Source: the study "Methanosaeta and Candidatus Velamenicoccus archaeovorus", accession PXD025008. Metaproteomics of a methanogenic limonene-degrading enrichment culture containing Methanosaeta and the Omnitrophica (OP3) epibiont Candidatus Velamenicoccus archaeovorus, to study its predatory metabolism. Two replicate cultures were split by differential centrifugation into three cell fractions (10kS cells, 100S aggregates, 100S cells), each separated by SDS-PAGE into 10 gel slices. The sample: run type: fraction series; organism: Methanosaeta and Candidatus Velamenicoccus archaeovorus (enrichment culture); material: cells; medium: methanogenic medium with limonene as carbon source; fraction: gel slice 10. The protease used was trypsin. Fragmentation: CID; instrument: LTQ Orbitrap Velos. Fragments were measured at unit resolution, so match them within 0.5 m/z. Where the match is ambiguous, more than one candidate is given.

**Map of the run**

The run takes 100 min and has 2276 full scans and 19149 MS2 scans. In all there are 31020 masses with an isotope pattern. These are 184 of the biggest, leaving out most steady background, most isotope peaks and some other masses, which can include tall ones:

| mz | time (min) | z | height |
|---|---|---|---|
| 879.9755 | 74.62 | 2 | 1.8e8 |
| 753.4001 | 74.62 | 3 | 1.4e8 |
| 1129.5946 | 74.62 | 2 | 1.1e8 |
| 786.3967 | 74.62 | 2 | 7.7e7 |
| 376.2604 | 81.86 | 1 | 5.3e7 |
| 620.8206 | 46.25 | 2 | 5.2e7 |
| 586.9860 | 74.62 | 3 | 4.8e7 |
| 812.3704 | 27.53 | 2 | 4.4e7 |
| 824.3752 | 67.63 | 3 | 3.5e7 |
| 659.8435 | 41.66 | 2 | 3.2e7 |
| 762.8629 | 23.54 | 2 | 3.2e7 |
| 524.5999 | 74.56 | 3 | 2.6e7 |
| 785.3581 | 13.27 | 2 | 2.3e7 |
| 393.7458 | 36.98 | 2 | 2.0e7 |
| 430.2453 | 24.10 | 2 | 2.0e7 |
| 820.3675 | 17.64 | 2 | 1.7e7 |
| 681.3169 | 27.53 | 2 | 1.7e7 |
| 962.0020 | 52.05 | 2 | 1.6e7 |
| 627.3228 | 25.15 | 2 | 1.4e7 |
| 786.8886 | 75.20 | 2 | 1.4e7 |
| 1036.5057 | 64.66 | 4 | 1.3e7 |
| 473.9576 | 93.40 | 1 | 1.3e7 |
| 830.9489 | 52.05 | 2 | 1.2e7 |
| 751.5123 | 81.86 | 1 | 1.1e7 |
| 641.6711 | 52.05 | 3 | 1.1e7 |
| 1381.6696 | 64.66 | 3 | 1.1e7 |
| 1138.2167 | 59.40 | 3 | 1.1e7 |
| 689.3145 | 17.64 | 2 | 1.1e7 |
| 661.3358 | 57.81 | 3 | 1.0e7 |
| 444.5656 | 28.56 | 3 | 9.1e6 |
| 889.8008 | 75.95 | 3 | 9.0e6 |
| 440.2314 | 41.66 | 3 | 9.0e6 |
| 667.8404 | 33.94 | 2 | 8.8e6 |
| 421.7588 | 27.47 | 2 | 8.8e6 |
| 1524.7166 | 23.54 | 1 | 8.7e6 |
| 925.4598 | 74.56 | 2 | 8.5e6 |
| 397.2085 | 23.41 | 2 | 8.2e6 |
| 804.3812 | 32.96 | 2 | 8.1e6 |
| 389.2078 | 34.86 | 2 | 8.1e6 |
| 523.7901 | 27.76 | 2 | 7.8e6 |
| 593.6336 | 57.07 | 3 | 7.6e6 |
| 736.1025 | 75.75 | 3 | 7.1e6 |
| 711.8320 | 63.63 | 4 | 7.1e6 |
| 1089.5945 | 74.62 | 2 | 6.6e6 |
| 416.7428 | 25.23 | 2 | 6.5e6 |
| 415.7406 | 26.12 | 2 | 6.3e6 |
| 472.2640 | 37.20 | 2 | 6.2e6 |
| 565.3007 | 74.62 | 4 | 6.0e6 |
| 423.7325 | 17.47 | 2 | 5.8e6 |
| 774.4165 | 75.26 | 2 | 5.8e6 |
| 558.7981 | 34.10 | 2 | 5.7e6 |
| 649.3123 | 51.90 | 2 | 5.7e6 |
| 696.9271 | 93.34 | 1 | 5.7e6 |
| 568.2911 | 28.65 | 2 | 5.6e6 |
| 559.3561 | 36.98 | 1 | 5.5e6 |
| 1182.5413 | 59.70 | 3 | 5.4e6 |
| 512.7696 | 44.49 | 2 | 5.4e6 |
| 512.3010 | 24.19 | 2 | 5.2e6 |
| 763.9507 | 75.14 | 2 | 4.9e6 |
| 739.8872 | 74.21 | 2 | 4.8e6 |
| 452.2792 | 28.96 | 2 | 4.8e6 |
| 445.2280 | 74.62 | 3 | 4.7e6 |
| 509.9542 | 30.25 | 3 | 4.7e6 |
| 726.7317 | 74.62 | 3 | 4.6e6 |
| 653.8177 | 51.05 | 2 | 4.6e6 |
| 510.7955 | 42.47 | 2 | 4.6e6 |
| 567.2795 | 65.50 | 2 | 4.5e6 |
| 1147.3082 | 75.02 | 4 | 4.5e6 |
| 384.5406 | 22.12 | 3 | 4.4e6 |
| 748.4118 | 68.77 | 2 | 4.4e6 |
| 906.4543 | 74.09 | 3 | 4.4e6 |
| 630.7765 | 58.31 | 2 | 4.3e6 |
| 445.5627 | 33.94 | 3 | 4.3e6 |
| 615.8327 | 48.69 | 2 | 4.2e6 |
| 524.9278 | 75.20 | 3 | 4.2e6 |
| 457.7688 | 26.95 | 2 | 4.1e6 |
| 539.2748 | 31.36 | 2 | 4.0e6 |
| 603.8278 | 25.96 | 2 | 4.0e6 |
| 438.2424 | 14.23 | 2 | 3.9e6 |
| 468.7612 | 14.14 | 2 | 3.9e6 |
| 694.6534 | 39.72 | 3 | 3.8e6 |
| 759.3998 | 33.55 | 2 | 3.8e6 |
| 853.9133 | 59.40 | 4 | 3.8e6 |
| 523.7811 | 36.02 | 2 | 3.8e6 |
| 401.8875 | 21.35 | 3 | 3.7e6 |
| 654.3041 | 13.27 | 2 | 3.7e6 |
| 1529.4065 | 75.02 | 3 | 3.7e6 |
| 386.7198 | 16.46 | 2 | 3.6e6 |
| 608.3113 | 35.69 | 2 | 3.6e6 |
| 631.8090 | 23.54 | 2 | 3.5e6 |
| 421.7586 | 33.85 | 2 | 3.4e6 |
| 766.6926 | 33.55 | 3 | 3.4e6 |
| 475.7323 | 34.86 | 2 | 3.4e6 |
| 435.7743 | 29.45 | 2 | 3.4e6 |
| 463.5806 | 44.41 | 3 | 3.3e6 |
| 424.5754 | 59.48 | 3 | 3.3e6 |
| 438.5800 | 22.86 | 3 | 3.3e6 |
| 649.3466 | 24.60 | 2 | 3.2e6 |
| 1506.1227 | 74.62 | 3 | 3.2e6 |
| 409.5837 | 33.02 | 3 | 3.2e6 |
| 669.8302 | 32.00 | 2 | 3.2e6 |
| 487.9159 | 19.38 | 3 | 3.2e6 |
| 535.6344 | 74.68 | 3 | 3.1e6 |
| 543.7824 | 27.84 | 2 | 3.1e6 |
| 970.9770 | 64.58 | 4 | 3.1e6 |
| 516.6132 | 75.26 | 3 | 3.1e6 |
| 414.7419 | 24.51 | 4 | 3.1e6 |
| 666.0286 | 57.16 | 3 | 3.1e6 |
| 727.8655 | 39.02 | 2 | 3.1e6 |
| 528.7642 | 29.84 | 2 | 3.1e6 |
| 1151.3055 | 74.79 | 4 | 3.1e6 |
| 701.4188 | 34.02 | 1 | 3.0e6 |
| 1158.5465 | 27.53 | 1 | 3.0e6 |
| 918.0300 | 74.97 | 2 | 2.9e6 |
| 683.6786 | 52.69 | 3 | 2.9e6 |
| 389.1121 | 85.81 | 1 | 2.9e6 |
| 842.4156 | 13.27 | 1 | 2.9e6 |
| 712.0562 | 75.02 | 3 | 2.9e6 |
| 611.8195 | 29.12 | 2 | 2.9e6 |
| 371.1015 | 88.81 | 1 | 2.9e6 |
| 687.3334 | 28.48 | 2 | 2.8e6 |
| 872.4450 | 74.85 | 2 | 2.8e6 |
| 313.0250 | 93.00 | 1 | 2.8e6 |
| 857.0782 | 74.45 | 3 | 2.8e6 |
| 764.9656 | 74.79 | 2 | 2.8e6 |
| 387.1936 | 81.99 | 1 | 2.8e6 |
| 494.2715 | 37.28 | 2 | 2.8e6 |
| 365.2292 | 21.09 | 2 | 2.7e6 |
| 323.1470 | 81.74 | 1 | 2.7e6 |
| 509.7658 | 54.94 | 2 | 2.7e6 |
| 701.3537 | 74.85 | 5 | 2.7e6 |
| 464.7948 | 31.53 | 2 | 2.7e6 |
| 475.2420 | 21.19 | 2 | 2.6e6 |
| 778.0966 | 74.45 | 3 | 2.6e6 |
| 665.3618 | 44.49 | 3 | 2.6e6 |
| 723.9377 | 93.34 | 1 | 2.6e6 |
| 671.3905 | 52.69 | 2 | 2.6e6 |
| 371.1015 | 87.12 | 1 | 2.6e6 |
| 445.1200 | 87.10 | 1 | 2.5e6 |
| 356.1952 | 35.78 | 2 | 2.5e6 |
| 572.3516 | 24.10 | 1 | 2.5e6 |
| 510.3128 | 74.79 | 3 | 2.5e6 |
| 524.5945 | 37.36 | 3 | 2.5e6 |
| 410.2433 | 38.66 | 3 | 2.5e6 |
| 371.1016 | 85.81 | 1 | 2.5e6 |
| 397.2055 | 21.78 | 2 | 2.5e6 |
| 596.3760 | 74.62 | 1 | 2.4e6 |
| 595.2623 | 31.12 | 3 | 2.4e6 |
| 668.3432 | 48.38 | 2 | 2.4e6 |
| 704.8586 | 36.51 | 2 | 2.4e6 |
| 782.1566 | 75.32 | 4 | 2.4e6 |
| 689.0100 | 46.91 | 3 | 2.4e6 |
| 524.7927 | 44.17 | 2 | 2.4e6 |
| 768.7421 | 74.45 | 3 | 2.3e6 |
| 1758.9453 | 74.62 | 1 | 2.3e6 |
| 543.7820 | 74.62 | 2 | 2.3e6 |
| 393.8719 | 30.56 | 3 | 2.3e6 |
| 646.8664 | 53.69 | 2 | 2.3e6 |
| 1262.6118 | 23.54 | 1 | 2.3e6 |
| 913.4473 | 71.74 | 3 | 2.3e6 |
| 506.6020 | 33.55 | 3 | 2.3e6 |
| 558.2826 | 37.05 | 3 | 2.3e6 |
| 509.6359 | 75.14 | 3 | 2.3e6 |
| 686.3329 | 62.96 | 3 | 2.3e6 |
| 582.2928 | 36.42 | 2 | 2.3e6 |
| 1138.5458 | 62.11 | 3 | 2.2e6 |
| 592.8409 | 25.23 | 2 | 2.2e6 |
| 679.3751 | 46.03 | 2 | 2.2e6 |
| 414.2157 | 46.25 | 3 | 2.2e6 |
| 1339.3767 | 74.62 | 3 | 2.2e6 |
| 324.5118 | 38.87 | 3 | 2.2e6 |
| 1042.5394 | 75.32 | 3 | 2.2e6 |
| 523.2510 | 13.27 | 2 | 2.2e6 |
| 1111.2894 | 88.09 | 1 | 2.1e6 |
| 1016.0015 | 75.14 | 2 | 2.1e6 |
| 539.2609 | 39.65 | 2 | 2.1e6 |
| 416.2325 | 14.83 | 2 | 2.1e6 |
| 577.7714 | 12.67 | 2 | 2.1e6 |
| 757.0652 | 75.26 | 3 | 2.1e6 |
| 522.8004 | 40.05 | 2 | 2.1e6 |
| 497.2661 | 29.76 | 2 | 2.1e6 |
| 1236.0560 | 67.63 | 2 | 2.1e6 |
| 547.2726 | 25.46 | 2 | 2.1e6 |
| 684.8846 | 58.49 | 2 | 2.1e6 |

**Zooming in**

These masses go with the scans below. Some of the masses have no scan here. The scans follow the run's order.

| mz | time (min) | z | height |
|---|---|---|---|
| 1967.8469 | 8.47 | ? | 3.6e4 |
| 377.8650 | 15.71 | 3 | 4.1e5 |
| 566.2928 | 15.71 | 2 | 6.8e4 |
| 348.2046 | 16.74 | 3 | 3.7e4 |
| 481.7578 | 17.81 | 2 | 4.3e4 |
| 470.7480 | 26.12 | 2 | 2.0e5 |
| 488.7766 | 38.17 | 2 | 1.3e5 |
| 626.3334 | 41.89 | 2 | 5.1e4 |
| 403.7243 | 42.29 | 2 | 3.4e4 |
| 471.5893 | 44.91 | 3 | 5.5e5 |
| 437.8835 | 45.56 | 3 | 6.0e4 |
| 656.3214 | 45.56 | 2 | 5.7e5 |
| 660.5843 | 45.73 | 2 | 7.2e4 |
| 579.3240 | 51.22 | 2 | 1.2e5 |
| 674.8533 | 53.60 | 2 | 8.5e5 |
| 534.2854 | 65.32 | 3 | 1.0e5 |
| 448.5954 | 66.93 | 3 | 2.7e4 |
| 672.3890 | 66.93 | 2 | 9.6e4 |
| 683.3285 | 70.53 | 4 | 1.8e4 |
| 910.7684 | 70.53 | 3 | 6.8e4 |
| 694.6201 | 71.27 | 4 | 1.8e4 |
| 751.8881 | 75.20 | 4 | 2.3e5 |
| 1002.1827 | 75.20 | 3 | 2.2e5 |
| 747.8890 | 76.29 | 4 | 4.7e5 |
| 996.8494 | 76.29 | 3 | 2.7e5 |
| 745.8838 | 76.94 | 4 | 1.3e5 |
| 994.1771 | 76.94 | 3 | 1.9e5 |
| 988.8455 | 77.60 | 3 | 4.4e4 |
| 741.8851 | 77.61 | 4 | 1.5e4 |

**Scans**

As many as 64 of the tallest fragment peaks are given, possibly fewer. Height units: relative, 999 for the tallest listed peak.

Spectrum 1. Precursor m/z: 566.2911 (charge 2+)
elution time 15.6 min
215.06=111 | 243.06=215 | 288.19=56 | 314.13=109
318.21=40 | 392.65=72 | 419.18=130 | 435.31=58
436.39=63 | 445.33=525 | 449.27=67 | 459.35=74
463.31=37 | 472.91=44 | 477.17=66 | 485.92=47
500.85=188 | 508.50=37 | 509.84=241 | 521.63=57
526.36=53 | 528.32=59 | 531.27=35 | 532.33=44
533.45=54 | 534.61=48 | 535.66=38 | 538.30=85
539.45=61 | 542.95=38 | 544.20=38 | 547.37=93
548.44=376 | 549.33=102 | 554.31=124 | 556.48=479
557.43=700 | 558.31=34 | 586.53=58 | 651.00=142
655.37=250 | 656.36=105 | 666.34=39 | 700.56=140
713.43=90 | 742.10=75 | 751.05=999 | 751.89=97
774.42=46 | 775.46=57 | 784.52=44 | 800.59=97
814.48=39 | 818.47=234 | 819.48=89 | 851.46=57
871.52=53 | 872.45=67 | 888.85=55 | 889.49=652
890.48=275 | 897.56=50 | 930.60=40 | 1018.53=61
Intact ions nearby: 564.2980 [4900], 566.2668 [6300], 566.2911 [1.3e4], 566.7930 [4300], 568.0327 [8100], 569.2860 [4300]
Candidates:
1. IEAYVHTGNK | 0.99
Matched peaks: 557.43 (prec-H2O++), 889.49 (y8), 445.33 (y8++), 556.48 (y5), 890.48 (y8 M+1), 655.37 (y6), 509.84 (y9++), 818.47 (y7), 243.06 (b2), 500.85 (y9-H2O++), 419.18 (y4), 215.06 (a2), 314.13 (b3), 656.36 (y6 M+1), 713.43 (b6), 819.48 (y7 M+1), 538.30 (y5-H2O), 459.35 (b4-H2O), 872.45 (y8-NH3), 449.27 (a4), 477.17 (b4), 1018.53 (y9), 318.21 (y3), 814.48 (b7)

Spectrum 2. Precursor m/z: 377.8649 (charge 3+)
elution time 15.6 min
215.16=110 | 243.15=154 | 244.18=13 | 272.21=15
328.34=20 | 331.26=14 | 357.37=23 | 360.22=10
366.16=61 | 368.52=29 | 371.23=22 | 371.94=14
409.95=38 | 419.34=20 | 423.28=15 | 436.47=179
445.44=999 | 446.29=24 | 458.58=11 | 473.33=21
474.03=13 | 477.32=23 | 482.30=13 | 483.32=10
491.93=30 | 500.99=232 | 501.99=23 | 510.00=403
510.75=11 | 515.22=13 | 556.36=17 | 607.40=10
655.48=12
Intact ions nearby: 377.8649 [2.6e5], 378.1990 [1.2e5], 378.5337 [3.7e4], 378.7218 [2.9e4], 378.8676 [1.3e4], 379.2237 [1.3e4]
Same neutral mass as scan 1, in a different charge state and at about the same time. The peaks in common include that scan's b2, b4, y8++ and y9++.
Candidates:
1. IEAYVHTGNK | 0.99
Matched peaks: 445.44 (y8++), 510.00 (y9++), 500.99 (y9-H2O++), 436.47 (b8++ or y8-H2O++), 243.15 (b2), 215.16 (a2), 409.95 (y7++), 477.32 (b4), 357.37 (b6++), 328.34 (y6++)

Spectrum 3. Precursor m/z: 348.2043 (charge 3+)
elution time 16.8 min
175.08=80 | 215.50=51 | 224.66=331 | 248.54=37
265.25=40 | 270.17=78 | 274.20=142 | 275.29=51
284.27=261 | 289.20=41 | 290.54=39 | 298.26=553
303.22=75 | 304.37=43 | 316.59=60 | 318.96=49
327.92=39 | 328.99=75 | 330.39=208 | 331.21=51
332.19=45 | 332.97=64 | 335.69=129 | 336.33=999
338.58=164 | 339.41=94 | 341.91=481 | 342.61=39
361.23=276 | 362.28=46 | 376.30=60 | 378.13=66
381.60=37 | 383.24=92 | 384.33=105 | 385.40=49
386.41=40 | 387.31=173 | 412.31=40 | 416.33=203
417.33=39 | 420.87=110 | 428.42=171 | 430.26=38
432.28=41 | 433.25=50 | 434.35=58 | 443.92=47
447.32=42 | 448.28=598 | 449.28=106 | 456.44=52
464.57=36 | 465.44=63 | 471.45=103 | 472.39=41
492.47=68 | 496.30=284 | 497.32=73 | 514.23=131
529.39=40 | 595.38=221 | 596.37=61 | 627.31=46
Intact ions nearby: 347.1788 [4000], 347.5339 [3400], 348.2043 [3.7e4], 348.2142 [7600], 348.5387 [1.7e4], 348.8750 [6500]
Candidates:
1. IRPEVSSVR | 0.99
Matched peaks: 448.28 (y4), 298.26 (b5++), 341.91 (b6++), 224.66 (y4++), 496.30 (b4), 361.23 (y3), 595.38 (b5), 387.31 (y7++), 338.58 (y6++), 274.20 (y2), 449.28 (y4 M+1), 175.08 (y1), 270.17 (b2), 497.32 (b4 M+1), 596.37 (b5 M+1), 362.28 (y3 M+1)

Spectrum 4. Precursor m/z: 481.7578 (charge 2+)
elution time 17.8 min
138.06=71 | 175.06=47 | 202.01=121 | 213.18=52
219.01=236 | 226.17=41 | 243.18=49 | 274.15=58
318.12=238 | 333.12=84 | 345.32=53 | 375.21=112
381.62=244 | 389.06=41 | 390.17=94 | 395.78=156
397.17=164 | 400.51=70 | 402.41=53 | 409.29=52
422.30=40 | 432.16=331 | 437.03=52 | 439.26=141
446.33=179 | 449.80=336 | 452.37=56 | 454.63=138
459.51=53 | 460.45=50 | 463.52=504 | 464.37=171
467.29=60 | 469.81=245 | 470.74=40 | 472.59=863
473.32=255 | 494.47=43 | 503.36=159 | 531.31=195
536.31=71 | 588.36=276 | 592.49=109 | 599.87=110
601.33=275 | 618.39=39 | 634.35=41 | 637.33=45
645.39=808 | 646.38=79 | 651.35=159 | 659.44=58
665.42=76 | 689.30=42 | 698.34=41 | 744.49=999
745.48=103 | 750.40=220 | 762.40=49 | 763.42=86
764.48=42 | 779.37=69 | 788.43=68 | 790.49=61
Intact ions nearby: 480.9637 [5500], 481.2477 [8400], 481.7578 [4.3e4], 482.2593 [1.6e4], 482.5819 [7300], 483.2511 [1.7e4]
Candidates:
1. AM(ox)VGGVSAVR | 0.99
Matched peaks: 744.49 (y8), 472.59 (prec-H2O++), 645.39 (y7), 432.16 (b5 or y4), 588.36 (y6), 318.12 (b3), 219.01 (b2), 531.31 (y5 or b6), 446.33 (y9++), 375.21 (b4), 745.48 (y8 M+1), 646.38 (y7 M+1), 788.43 (b9), 274.15 (y2), 345.32 (y3), 175.06 (y1), 689.30 (b8), 618.39 (b7)

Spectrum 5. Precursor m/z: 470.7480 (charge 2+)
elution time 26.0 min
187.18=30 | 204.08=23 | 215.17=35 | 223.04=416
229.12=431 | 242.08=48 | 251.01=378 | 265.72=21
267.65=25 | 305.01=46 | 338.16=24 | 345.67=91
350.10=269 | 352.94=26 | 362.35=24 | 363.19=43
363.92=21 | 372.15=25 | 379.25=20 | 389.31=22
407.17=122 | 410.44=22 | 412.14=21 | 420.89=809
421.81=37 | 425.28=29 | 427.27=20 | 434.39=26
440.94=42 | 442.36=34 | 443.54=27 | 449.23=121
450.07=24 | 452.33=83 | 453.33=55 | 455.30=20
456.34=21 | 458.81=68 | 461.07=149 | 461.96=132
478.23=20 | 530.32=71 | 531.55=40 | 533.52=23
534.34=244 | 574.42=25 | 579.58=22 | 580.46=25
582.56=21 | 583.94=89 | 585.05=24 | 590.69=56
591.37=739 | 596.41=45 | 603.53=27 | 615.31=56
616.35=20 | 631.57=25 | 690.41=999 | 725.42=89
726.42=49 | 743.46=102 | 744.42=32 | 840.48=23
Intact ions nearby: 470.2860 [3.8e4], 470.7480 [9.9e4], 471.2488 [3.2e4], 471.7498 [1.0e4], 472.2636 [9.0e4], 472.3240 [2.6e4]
Candidates:
1. SYVGPVYR | 0.98
Matched peaks: 690.41 (y6), 591.37 (y5), 223.04 (a2), 251.01 (b2), 350.10 (b3), 534.34 (y4), 407.17 (b4), 345.67 (y6++), 338.16 (y2)

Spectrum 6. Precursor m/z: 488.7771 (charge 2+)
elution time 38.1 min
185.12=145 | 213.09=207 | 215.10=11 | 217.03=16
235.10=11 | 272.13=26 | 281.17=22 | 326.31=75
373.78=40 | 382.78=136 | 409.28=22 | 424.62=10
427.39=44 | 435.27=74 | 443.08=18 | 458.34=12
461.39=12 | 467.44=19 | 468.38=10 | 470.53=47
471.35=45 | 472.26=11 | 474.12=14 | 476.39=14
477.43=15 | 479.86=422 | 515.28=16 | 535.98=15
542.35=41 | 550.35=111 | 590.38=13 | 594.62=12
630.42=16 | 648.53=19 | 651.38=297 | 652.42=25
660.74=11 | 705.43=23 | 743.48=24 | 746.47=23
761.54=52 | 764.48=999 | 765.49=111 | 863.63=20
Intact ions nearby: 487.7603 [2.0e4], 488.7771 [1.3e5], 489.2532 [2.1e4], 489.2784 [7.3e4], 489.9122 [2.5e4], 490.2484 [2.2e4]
Candidates:
1. LVLTDYPR | 0.99
Matched peaks: 764.48 (y6), 479.86 (prec-H2O++), 651.38 (y5), 213.09 (b2), 185.12 (a2), 382.78 (y6++), 550.35 (y4), 765.49 (y6 M+1), 326.31 (b3), 435.27 (y3), 427.39 (b4), 542.35 (b5), 373.78 (y6-H2O++), 272.13 (y2), 652.42 (y5 M+1), 746.47 (y6-H2O), 705.43 (b6), 409.28 (b4-H2O)

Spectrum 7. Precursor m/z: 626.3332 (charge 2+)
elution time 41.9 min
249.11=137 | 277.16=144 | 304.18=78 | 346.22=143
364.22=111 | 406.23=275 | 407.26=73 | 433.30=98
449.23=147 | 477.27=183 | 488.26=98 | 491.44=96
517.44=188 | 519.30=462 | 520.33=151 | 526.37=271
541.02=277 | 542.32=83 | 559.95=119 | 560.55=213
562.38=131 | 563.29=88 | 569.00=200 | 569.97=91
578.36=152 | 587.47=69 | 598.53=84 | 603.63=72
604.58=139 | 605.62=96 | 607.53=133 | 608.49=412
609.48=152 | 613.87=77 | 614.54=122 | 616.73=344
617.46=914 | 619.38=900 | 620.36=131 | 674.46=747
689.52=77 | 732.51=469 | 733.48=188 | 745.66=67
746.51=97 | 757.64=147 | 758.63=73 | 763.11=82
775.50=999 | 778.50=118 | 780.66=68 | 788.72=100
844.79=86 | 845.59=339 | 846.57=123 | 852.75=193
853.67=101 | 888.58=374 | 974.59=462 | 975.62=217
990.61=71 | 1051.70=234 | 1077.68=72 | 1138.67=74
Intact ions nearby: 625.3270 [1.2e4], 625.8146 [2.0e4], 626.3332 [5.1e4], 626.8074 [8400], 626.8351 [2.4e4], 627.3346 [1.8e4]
Candidates:
1. ISYLTGEDVVR | 0.99
Matched peaks: 775.50 (y7), 674.46 (y6), 888.58 (y8), 526.37 (y9++), 1051.70 (y9), 477.27 (b4), 578.36 (b5), 346.22 (b3-H2O), 364.22 (b3), 488.26 (y4), 746.51 (b7-H2O), 1138.67 (y10), 1077.68 (b10)

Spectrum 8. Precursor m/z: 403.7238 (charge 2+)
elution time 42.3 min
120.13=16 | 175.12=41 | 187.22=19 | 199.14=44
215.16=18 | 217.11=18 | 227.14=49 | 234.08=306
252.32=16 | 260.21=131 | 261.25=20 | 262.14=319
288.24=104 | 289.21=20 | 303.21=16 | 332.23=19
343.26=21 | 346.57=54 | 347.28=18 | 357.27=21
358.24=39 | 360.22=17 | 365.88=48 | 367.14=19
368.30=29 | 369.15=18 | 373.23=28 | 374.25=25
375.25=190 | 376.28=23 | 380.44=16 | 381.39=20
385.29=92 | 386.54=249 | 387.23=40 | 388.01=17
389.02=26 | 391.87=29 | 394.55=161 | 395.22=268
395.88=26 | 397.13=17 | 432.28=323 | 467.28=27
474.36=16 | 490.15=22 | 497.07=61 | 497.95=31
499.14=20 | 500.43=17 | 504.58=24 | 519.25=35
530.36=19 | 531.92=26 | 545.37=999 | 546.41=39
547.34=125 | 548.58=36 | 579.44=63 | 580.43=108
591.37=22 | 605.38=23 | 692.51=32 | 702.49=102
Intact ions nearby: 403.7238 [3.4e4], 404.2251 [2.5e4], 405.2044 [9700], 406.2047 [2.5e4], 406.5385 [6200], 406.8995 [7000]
Candidates:
1. NFLGDLK | 0.90
Matched peaks: 545.37 (y5), 432.28 (y4), 262.14 (b2), 234.08 (a2), 375.25 (b3 or y3), 394.55 (prec-H2O++), 260.21 (y2), 547.34 (b5), 546.41 (y5 M+1), 519.25 (a5), 692.51 (y6)

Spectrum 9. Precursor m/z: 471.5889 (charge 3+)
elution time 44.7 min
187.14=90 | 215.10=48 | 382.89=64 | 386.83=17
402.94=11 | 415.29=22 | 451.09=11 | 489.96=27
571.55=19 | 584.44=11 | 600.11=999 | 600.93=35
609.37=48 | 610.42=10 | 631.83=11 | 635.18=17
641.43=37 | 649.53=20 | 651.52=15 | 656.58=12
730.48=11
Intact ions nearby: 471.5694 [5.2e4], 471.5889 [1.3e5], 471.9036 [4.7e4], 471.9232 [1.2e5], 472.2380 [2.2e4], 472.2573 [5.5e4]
Candidates:
1. AAKEIKYYAEAR | 0.90
Matched peaks: 609.37 (y5), 641.43 (b6), 610.42 (y5 M+1)

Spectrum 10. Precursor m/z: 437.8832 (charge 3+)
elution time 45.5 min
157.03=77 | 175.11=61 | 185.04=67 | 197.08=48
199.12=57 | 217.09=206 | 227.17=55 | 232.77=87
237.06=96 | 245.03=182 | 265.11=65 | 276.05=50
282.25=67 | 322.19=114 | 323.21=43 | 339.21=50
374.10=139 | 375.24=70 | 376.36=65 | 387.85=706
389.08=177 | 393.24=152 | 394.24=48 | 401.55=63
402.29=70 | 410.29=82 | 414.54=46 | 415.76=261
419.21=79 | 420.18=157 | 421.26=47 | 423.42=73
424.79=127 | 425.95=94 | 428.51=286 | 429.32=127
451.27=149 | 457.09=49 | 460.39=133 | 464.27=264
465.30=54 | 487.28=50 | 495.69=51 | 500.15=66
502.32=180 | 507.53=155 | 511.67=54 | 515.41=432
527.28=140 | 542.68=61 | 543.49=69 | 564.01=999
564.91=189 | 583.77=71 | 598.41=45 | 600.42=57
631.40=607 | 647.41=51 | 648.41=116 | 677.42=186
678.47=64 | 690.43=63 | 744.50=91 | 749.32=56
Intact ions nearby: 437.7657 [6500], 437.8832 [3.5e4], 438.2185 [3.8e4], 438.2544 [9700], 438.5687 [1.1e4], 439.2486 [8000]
Candidates:
1. TYYYGTVAAFR | 0.99
Matched peaks: 515.41 (y9-H2O++), 464.27 (y4), 415.76 (b7-H2O++), 393.24 (y3), 451.27 (b8-H2O++), 460.39 (b8++), 424.79 (b7++), 648.41 (b5), 322.19 (y2), 237.06 (a2), 232.77 (y4++), 282.25 (y5++), 265.11 (b2), 175.11 (y1), 749.32 (b6), 465.30 (y4 M+1), 394.24 (y3 M+1)

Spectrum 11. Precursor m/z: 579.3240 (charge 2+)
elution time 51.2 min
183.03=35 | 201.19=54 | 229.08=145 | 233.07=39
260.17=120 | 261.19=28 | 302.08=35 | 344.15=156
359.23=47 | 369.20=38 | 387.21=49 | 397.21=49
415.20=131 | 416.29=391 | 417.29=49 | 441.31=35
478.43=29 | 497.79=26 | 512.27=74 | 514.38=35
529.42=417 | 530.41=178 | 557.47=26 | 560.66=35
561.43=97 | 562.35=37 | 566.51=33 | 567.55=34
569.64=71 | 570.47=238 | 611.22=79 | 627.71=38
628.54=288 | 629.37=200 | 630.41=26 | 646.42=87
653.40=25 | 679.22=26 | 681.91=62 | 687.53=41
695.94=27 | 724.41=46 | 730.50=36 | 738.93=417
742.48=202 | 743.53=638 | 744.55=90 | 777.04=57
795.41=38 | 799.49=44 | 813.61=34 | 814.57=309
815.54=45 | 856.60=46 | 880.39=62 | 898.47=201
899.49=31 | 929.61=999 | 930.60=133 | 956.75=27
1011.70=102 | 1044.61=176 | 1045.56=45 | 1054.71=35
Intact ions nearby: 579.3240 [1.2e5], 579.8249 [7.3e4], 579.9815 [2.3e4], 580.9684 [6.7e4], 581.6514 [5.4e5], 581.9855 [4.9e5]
Candidates:
1. LDDADVIGVIK | 0.99
Matched peaks: 929.61 (y9), 743.53 (y7), 529.42 (y5), 416.29 (y4), 814.57 (y8), 628.54 (y6), 570.47 (prec-H2O++), 742.48 (b7), 898.47 (b9), 629.37 (b6), 530.41 (y5 M+1), 1044.61 (y10), 344.15 (b3), 229.08 (b2), 930.60 (y9 M+1), 415.20 (b4), 260.17 (y2), 1011.70 (b10), 744.55 (y7 M+1), 512.27 (b5-H2O), 201.19 (a2), 397.21 (b4-H2O), 387.21 (a4), 417.29 (y4 M+1), 359.23 (y3), 724.41 (b7-H2O), 815.54 (y8 M+1), 1045.56 (y10 M+1), 799.49 (b8), 899.49 (b9 M+1), 630.41 (b6 M+1)

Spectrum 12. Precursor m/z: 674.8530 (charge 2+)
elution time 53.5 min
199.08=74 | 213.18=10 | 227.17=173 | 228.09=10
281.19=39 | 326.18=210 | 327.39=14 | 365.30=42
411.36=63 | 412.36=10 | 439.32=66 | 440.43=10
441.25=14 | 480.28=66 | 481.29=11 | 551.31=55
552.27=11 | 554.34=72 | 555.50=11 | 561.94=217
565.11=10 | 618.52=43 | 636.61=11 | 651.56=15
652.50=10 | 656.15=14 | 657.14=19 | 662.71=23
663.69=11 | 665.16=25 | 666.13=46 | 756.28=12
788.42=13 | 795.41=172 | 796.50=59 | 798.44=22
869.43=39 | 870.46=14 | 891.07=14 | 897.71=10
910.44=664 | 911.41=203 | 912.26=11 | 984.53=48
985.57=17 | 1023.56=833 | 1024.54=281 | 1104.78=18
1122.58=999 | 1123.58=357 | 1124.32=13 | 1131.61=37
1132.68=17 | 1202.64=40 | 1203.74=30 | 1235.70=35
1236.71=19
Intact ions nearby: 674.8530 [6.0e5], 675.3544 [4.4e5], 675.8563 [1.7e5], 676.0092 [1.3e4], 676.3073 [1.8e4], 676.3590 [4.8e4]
Candidates:
1. ILVIDDEADFAK | 0.99
Matched peaks: 1122.58 (y10), 1023.56 (y9), 910.44 (y8), 1123.58 (y10 M+1), 1024.54 (y9 M+1), 561.94 (y10++), 326.18 (b3), 911.41 (y8 M+1), 227.17 (b2), 795.41 (y7), 199.08 (a2), 554.34 (b5), 480.28 (y4), 439.32 (b4), 411.36 (a4), 796.50 (y7 M+1), 551.31 (y5), 984.53 (b9), 666.13 (prec-H2O++), 618.52 (y11++), 365.30 (y3), 1202.64 (b11), 869.43 (b8), 1131.61 (b10), 1235.70 (y11), 1203.74 (b11 M+1), 798.44 (b7), 1236.71 (y11 M+1), 985.57 (b9 M+1), 1132.68 (b10 M+1), 870.46 (b8 M+1), 481.29 (y4 M+1), 552.27 (y5 M+1), 555.50 (b5 M+1), 440.43 (b4 M+1)

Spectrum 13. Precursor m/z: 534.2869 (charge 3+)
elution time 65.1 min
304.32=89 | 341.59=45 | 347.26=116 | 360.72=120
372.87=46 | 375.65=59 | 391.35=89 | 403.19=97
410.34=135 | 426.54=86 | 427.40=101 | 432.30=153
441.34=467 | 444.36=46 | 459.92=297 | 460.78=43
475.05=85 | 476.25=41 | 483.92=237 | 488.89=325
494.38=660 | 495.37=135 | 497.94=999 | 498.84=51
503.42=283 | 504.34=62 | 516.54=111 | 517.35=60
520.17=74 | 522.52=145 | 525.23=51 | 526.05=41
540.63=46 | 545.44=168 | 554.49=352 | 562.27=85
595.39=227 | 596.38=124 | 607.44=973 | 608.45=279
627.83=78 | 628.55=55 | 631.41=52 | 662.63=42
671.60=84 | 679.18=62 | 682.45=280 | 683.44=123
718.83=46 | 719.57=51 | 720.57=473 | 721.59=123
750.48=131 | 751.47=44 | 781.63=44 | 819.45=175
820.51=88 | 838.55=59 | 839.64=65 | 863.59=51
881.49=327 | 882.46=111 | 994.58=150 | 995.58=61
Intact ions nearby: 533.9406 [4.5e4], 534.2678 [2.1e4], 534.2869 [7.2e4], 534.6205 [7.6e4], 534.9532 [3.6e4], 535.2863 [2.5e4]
Candidates:
1. TAHLPDDMLLFSIK | 0.99
Matched peaks: 497.94 (b9++), 607.44 (y5), 494.38 (y4), 720.57 (y6), 441.34 (b8++), 554.49 (b10++), 881.49 (b8), 488.89 (b9-H2O++), 608.45 (y5 M+1), 483.92 (y8++), 545.44 (b10-H2O++), 432.30 (b8-H2O++), 994.58 (b9), 495.37 (y4 M+1), 750.48 (b7 or y13++), 721.59 (y6 M+1), 347.26 (y3), 882.46 (b8 M+1), 304.32 (y5++), 426.54 (y7++), 475.05 (y8-H2O++), 671.60 (b12++), 627.83 (b11++), 995.58 (b9 M+1)

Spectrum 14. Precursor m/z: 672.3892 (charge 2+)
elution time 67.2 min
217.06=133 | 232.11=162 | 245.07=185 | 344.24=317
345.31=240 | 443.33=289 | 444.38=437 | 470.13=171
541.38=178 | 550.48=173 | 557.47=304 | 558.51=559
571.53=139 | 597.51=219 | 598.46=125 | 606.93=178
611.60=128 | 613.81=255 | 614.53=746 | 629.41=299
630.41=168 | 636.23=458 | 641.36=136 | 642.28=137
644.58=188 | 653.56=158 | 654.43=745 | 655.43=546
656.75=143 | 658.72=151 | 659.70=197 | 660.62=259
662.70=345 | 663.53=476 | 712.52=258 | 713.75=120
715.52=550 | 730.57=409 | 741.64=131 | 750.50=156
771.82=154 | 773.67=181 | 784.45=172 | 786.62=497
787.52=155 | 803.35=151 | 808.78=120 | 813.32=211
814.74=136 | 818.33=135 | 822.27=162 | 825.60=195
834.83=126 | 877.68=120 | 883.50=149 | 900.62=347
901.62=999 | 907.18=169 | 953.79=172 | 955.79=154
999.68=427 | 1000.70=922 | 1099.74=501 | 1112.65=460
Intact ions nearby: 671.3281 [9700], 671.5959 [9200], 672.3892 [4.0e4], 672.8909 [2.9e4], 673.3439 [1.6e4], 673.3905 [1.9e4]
Candidates:
1. MLVVDATGLVLGR | 0.99
Matched peaks: 901.62 (y9), 1000.70 (y10), 614.53 (y6), 558.51 (b5), 715.52 (y7), 1099.74 (y11), 786.62 (y8), 663.53 (prec-H2O++), 1112.65 (b11), 444.38 (y4), 999.68 (b10), 730.57 (b7), 900.62 (b9), 344.24 (b3), 557.47 (y5), 629.41 (b6), 443.33 (b4), 712.52 (b7-H2O), 345.31 (y3), 597.51 (y6-NH3), 541.38 (b5-NH3 or y11-H2O++), 606.93 (y12++), 550.48 (y11++), 232.11 (y2)

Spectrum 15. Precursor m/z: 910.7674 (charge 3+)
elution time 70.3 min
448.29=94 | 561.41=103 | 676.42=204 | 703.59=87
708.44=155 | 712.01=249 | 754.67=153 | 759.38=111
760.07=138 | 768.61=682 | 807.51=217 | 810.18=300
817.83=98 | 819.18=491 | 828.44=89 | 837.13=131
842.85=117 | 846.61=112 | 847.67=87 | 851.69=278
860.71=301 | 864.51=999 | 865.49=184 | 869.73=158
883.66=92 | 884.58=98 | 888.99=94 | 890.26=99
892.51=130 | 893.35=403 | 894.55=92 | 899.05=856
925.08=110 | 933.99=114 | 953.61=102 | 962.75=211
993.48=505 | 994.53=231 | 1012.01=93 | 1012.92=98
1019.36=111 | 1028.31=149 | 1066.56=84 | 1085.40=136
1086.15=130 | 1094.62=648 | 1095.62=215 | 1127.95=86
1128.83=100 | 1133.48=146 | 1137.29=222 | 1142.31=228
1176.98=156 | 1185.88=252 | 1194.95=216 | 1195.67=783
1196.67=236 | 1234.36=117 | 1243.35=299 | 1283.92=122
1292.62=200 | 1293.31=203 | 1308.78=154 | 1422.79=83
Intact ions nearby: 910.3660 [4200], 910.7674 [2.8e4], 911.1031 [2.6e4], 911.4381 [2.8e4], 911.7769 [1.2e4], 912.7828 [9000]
Candidates:
1. ADGVDLHPGVFAENLTTEGMDLSDVK | 0.99
Matched peaks: 864.51 (y8), 1195.67 (y11), 768.61 (b15++), 1094.62 (y10), 993.48 (y9), 819.18 (b16++), 860.71 (b17-H2O++), 810.18 (b16-H2O++), 1243.35 (b24++), 1185.88 (b23++ or y22-H2O++), 712.01 (y13++ or b14++), 1196.67 (y11 M+1), 994.53 (y9 M+1), 1142.31 (b22++), 1137.29 (y21++), 807.51 (y7), 1194.95 (y22++), 1095.62 (y10 M+1), 962.75 (b19++), 676.42 (y6), 1292.62 (b25++), 865.49 (y8 M+1), 869.73 (b17++), 708.44 (b7), 1308.78 (y12 or b13), 1028.31 (b20++), 933.99 (b18++), 925.08 (b18-H2O++), 561.41 (y5), 953.61 (b19-H2O++), 448.29 (y4), 1012.01 (y19++), 1422.79 (y13 or b14)

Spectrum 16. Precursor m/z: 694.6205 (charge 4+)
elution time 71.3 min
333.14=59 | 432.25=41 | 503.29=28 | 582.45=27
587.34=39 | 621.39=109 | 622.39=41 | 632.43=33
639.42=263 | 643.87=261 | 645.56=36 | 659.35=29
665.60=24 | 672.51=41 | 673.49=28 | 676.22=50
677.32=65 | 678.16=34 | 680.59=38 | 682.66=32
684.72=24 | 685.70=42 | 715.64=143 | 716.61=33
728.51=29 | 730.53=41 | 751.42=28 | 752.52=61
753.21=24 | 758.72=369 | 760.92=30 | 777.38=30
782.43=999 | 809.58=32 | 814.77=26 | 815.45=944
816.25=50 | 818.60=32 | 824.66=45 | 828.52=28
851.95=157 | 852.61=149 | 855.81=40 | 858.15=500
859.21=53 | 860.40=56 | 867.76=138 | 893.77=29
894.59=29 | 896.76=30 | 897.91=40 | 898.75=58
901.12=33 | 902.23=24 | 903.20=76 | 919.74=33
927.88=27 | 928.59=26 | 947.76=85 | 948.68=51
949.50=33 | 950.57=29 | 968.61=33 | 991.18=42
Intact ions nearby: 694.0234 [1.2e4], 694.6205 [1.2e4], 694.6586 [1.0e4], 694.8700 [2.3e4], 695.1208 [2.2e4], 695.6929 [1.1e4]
Candidates:
1. GFQVAEEDVVTVMLEDKVGAAAAVAKK | 0.90
Matched peaks: 782.43 (y23+++), 815.45 (y24+++ or b15-H2O++), 858.15 (y25+++), 758.72 (y22+++), 851.95 (y17++ or y25-H2O+++), 715.64 (y21+++), 333.14 (b3), 432.25 (b4), 587.34 (y6), 632.43 (b6), 503.29 (b5)

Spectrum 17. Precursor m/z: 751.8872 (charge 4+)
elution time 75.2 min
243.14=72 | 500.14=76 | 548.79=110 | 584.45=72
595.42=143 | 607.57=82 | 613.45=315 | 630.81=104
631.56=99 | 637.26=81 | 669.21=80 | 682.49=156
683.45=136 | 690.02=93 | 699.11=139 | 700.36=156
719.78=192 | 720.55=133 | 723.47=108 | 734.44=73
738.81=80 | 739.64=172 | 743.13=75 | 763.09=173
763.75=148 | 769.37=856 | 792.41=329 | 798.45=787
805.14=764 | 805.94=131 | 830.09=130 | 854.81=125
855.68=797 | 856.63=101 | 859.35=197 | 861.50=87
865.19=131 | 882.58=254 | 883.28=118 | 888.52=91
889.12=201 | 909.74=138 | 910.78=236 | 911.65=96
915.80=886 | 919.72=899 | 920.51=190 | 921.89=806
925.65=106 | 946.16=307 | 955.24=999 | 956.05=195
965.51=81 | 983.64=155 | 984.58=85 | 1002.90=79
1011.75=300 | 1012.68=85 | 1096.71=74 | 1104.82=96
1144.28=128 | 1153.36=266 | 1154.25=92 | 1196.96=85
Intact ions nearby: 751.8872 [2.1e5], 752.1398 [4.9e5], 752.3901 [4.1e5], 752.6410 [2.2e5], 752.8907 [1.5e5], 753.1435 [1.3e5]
Candidates:
1. IEVASLSPWLAQTVADM(ox)LTEGFQEKPK | 0.98
Matched peaks: 955.24 (y17++), 919.72 (y16++), 769.37 (y20+++), 921.89 (y25+++), 855.68 (y15++), 798.45 (y21+++), 805.14 (y14++), 613.45 (b6), 946.16 (y17-H2O++), 1011.75 (y18++), 1153.36 (y20++), 739.64 (b14-H2O++), 682.49 (b7-H2O), 700.36 (b7), 983.64 (b9), 595.42 (b6-H2O), 699.11 (b13++), 1104.82 (y19++), 690.02 (b13-H2O++), 1196.96 (y21++), 984.58 (b9 M+1), 965.51 (b9-H2O), 637.26 (y17+++), 500.14 (b5), 1096.71 (b10), 584.45 (b11++), 243.14 (b2)

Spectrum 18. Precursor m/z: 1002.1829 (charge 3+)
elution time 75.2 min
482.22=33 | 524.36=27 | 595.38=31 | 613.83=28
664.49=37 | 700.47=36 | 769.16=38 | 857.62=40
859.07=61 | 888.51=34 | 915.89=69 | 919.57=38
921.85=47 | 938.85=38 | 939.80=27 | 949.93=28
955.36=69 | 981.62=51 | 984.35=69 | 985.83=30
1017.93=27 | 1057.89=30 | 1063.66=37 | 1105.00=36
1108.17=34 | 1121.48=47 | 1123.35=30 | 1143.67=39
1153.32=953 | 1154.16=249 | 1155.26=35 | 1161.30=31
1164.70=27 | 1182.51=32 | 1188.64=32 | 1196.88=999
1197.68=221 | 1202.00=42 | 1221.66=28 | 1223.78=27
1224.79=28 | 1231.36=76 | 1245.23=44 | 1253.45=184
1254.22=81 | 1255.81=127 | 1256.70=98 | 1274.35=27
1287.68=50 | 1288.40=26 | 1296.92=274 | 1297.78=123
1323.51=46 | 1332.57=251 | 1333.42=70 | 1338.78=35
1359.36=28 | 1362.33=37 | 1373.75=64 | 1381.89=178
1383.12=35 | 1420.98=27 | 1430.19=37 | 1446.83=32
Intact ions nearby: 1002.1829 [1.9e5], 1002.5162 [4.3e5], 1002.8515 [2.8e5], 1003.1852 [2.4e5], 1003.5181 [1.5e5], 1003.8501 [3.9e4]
The same neutral mass as scan 17, in a different charge state and at about the same time. Shared peaks include scan 17's b7, y16++, y20++ and y21++.
Candidates:
1. IEVASLSPWLAQTVADM(ox)LTEGFQEKPK | 0.99
Matched peaks: 1196.88 (y21++), 1153.32 (y20++), 1296.92 (y23++), 1332.57 (y24++), 1253.45 (y22++), 1381.89 (y25++), 919.57 (y16++), 1063.66 (y9), 700.47 (b7), 595.38 (b6-H2O)

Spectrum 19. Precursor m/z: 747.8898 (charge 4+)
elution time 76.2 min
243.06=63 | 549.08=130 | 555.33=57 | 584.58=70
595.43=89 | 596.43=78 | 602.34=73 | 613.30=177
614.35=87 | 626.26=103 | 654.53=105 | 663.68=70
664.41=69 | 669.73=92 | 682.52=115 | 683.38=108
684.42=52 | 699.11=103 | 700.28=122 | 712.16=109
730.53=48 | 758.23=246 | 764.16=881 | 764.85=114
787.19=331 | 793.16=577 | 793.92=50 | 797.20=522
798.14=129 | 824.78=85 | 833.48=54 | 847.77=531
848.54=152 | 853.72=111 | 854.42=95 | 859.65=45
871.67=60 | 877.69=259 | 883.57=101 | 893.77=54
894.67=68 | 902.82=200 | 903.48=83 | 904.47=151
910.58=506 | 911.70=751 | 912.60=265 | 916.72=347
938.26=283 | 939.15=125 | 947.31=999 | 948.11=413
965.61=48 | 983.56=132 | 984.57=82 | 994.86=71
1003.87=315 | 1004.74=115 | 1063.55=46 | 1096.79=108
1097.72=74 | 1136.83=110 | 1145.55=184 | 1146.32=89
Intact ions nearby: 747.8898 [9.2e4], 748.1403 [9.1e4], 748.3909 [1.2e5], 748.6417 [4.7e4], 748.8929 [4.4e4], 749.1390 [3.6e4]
Compared with scan 17, the neutral mass is about 15.99 Da lighter. Recurring here: scan 17's b2, b6, b7, b9 and b13++. Moved by the same mass, divided by the ion's charge: scan 17's y15++ to 847.77, y16++ to 911.70, y17++ to 947.31, y18++ to 1003.87, y19++ to 1096.79.
Candidates:
1. IEVASLSPWLAQTVADMLTEGFQEKPK | 0.99
Matched peaks: 947.31 (y17++), 911.70 (y16++), 793.16 (y21+++), 847.77 (y15++), 797.20 (y14++ or b8), 1003.87 (y18++), 1145.55 (y20++), 613.30 (b6), 983.56 (b9), 700.28 (b7), 1096.79 (y19++), 654.53 (y11++), 699.11 (b13++), 614.35 (b6 M+1), 984.57 (b9 M+1), 243.06 (b2), 833.48 (y7), 1063.55 (y9), 859.65 (y23+++)

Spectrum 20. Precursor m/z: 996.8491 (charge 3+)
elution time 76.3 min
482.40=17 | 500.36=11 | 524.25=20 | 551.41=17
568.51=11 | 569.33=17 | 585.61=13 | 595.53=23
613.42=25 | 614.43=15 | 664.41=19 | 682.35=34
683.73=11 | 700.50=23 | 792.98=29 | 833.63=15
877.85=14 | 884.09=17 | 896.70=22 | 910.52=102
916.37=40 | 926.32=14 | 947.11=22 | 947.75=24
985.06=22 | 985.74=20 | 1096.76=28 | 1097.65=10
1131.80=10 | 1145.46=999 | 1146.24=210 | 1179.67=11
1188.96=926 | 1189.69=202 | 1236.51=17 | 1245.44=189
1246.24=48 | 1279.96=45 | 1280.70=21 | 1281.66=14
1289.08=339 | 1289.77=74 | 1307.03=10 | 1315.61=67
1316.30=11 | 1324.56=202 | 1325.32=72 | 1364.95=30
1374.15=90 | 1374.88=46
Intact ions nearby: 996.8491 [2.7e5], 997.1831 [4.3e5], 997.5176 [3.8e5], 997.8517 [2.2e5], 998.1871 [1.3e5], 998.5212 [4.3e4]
Same neutral mass as scan 19, at another charge and at about the same time. The peaks in common include that scan's b6, b7, y17++, y20++ and y21+++.
Candidates:
1. IEVASLSPWLAQTVADMLTEGFQEKPK | 0.90
Matched peaks: 1145.46 (y20++), 1188.96 (y21++), 1289.08 (y23++), 1324.56 (y24++), 1245.44 (y22++), 1374.15 (y25++), 1289.77 (y11-H2O), 1279.96 (y23-H2O++), 916.37 (y25+++), 682.35 (b7-H2O), 792.98 (y21+++), 613.42 (b6), 700.50 (b7), 595.53 (b6-H2O), 947.11 (y17++)

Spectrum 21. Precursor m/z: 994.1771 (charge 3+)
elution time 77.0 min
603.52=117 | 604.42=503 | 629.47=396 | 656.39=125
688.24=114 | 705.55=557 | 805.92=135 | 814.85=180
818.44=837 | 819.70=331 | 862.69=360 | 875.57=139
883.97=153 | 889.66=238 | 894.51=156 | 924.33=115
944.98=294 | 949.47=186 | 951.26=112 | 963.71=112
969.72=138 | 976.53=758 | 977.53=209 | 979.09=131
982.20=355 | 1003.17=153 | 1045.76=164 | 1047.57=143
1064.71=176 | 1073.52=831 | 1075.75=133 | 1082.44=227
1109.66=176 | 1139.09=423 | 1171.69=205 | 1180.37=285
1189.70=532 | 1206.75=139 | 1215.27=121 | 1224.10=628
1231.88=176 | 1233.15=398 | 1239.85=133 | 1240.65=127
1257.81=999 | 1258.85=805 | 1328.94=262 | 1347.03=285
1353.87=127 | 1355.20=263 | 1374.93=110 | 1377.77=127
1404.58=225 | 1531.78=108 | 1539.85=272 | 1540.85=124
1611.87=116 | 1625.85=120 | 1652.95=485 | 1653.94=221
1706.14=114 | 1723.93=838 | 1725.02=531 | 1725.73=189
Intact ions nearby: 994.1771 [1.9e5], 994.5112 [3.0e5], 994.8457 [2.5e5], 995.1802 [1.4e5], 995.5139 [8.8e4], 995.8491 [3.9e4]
Candidates:
1. IFSSTDLESLLM(ox)GELAPLASAITSDINR | 0.90
Matched peaks: 1257.81 (y12), 1723.93 (b16), 818.44 (y7), 1258.85 (y12 M+1), 976.53 (y9), 705.55 (y6), 1725.02 (b16 M+1), 604.42 (y5), 1652.95 (b15), 1139.09 (b22++), 629.47 (y12++), 862.69 (b16++), 944.98 (y18++), 1180.37 (b23-H2O++), 1347.03 (b26++), 1539.85 (b14), 1328.94 (y13), 889.66 (y8), 1082.44 (b21++), 1653.94 (b15 M+1), 977.53 (y9 M+1), 814.85 (y16++), 1003.17 (b19++), 1047.57 (y10), 875.57 (b8-H2O), 1206.75 (b11), 1239.85 (y12-H2O), 1353.87 (b12), 1540.85 (b14 M+1)

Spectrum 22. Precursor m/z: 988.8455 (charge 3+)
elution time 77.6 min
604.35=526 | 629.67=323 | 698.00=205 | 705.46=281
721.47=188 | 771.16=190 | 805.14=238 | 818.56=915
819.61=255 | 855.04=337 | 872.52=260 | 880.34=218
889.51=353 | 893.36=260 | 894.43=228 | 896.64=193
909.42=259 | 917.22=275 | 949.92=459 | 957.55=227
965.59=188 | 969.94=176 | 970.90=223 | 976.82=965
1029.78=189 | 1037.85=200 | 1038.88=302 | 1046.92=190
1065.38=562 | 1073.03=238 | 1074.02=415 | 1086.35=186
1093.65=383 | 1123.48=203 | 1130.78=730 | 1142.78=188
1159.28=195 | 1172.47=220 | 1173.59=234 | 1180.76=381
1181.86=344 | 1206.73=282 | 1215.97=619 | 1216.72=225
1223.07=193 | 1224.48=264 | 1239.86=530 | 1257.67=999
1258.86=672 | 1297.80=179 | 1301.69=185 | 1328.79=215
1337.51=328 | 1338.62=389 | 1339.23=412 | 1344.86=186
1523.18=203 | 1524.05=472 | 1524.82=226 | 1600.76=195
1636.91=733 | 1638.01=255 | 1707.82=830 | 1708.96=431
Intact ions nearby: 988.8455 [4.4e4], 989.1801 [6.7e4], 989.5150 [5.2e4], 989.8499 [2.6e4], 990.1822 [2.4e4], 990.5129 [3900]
Against scan 21, this peptide measures about 15.99 Da lighter. Shared peaks include scan 21's y5, y6, y7, y8, y9, y12, y12++ and y13. Moved by the same mass, divided by the ion's charge: scan 21's b15 to 1636.91, b16 to 1707.82, b21++ to 1074.02, b22++ to 1130.78, b26++ to 1338.62.
Candidates:
1. IFSSTDLESLLMGELAPLASAITSDINR | 0.90
Matched peaks: 1257.67 (y12), 976.82 (y9), 818.56 (y7), 1707.82 (b16), 1636.91 (b15), 1130.78 (b22++), 1258.86 (y12 M+1), 1065.38 (b21-H2O++), 604.35 (y5), 1708.96 (b16 M+1), 1074.02 (b21++), 1338.62 (b26++), 1093.65 (b10), 889.51 (y8), 629.67 (y12++), 1038.88 (b20++), 1206.73 (b11), 705.46 (y6), 872.52 (y8-NH3), 893.36 (b8), 819.61 (y7 M+1), 1638.01 (b15 M+1), 880.34 (y17++), 1328.79 (y13), 1029.78 (b20-H2O++ or y10-H2O), 721.47 (y14++)

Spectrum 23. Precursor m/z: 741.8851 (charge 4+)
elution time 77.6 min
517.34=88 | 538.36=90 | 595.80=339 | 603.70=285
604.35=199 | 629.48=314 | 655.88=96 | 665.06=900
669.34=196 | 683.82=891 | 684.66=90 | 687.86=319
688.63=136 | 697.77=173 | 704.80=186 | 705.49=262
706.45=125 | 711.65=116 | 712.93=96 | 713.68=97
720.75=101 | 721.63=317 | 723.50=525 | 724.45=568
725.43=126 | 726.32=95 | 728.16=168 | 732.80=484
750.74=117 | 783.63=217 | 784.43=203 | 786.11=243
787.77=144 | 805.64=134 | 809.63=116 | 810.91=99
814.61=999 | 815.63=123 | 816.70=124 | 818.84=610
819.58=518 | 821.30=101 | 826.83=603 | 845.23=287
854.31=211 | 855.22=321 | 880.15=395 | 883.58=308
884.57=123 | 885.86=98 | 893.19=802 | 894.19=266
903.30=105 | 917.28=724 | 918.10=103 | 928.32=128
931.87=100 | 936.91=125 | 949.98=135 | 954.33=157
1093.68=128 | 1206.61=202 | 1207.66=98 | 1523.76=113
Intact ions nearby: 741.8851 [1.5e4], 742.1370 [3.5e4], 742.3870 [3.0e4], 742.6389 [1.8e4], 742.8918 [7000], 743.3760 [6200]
Same neutral mass as scan 22, in a different charge state and at about the same time. The peaks in common include that scan's b10, y5, y6, y12++, y14++ and y17++.
Candidates:
1. IFSSTDLESLLMGELAPLASAITSDINR | 0.90
Matched peaks: 814.61 (y16++), 665.06 (y13++), 818.84 (b15++ or y7), 880.15 (y17++), 721.63 (y14++), 629.48 (y12++), 705.49 (y6), 786.11 (y15++), 604.35 (y5), 1093.68 (b10), 706.45 (y6 M+1), 936.91 (y18++), 1523.76 (b14), 903.30 (b17++), 517.34 (y4)

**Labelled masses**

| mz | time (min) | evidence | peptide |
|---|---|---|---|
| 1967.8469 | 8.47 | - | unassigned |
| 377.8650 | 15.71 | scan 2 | IEAYVHTGNK |
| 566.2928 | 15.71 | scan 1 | IEAYVHTGNK |
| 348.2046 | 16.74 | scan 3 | IRPEVSSVR |
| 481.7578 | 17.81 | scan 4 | AM(ox)VGGVSAVR |
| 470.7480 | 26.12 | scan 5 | SYVGPVYR |
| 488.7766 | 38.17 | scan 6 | LVLTDYPR |
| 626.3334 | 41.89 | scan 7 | ISYLTGEDVVR |
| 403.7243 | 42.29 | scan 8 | NFLGDLK |
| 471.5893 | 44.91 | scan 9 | AAKEIKYYAEAR |
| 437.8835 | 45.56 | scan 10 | TYYYGTVAAFR |
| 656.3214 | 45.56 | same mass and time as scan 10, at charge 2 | TYYYGTVAAFR |
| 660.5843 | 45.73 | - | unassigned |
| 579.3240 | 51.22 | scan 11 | LDDADVIGVIK |
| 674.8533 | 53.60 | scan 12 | ILVIDDEADFAK |
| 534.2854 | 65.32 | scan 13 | TAHLPDDMLLFSIK |
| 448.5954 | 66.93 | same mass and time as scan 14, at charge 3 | MLVVDATGLVLGR |
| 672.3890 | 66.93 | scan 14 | MLVVDATGLVLGR |
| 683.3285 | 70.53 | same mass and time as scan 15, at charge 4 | ADGVDLHPGVFAENLTTEGMDLSDVK |
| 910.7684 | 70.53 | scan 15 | ADGVDLHPGVFAENLTTEGMDLSDVK |
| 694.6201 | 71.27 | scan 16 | GFQVAEEDVVTVMLEDKVGAAAAVAKK |
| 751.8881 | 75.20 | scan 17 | IEVASLSPWLAQTVADM(ox)LTEGFQEKPK |
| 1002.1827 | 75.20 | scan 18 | IEVASLSPWLAQTVADM(ox)LTEGFQEKPK |
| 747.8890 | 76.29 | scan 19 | IEVASLSPWLAQTVADMLTEGFQEKPK |
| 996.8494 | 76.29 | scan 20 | IEVASLSPWLAQTVADMLTEGFQEKPK |
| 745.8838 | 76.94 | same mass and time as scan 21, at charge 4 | IFSSTDLESLLM(ox)GELAPLASAITSDINR |
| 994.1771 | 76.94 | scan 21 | IFSSTDLESLLM(ox)GELAPLASAITSDINR |
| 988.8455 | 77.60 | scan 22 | IFSSTDLESLLMGELAPLASAITSDINR |
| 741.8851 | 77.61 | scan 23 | IFSSTDLESLLMGELAPLASAITSDINR |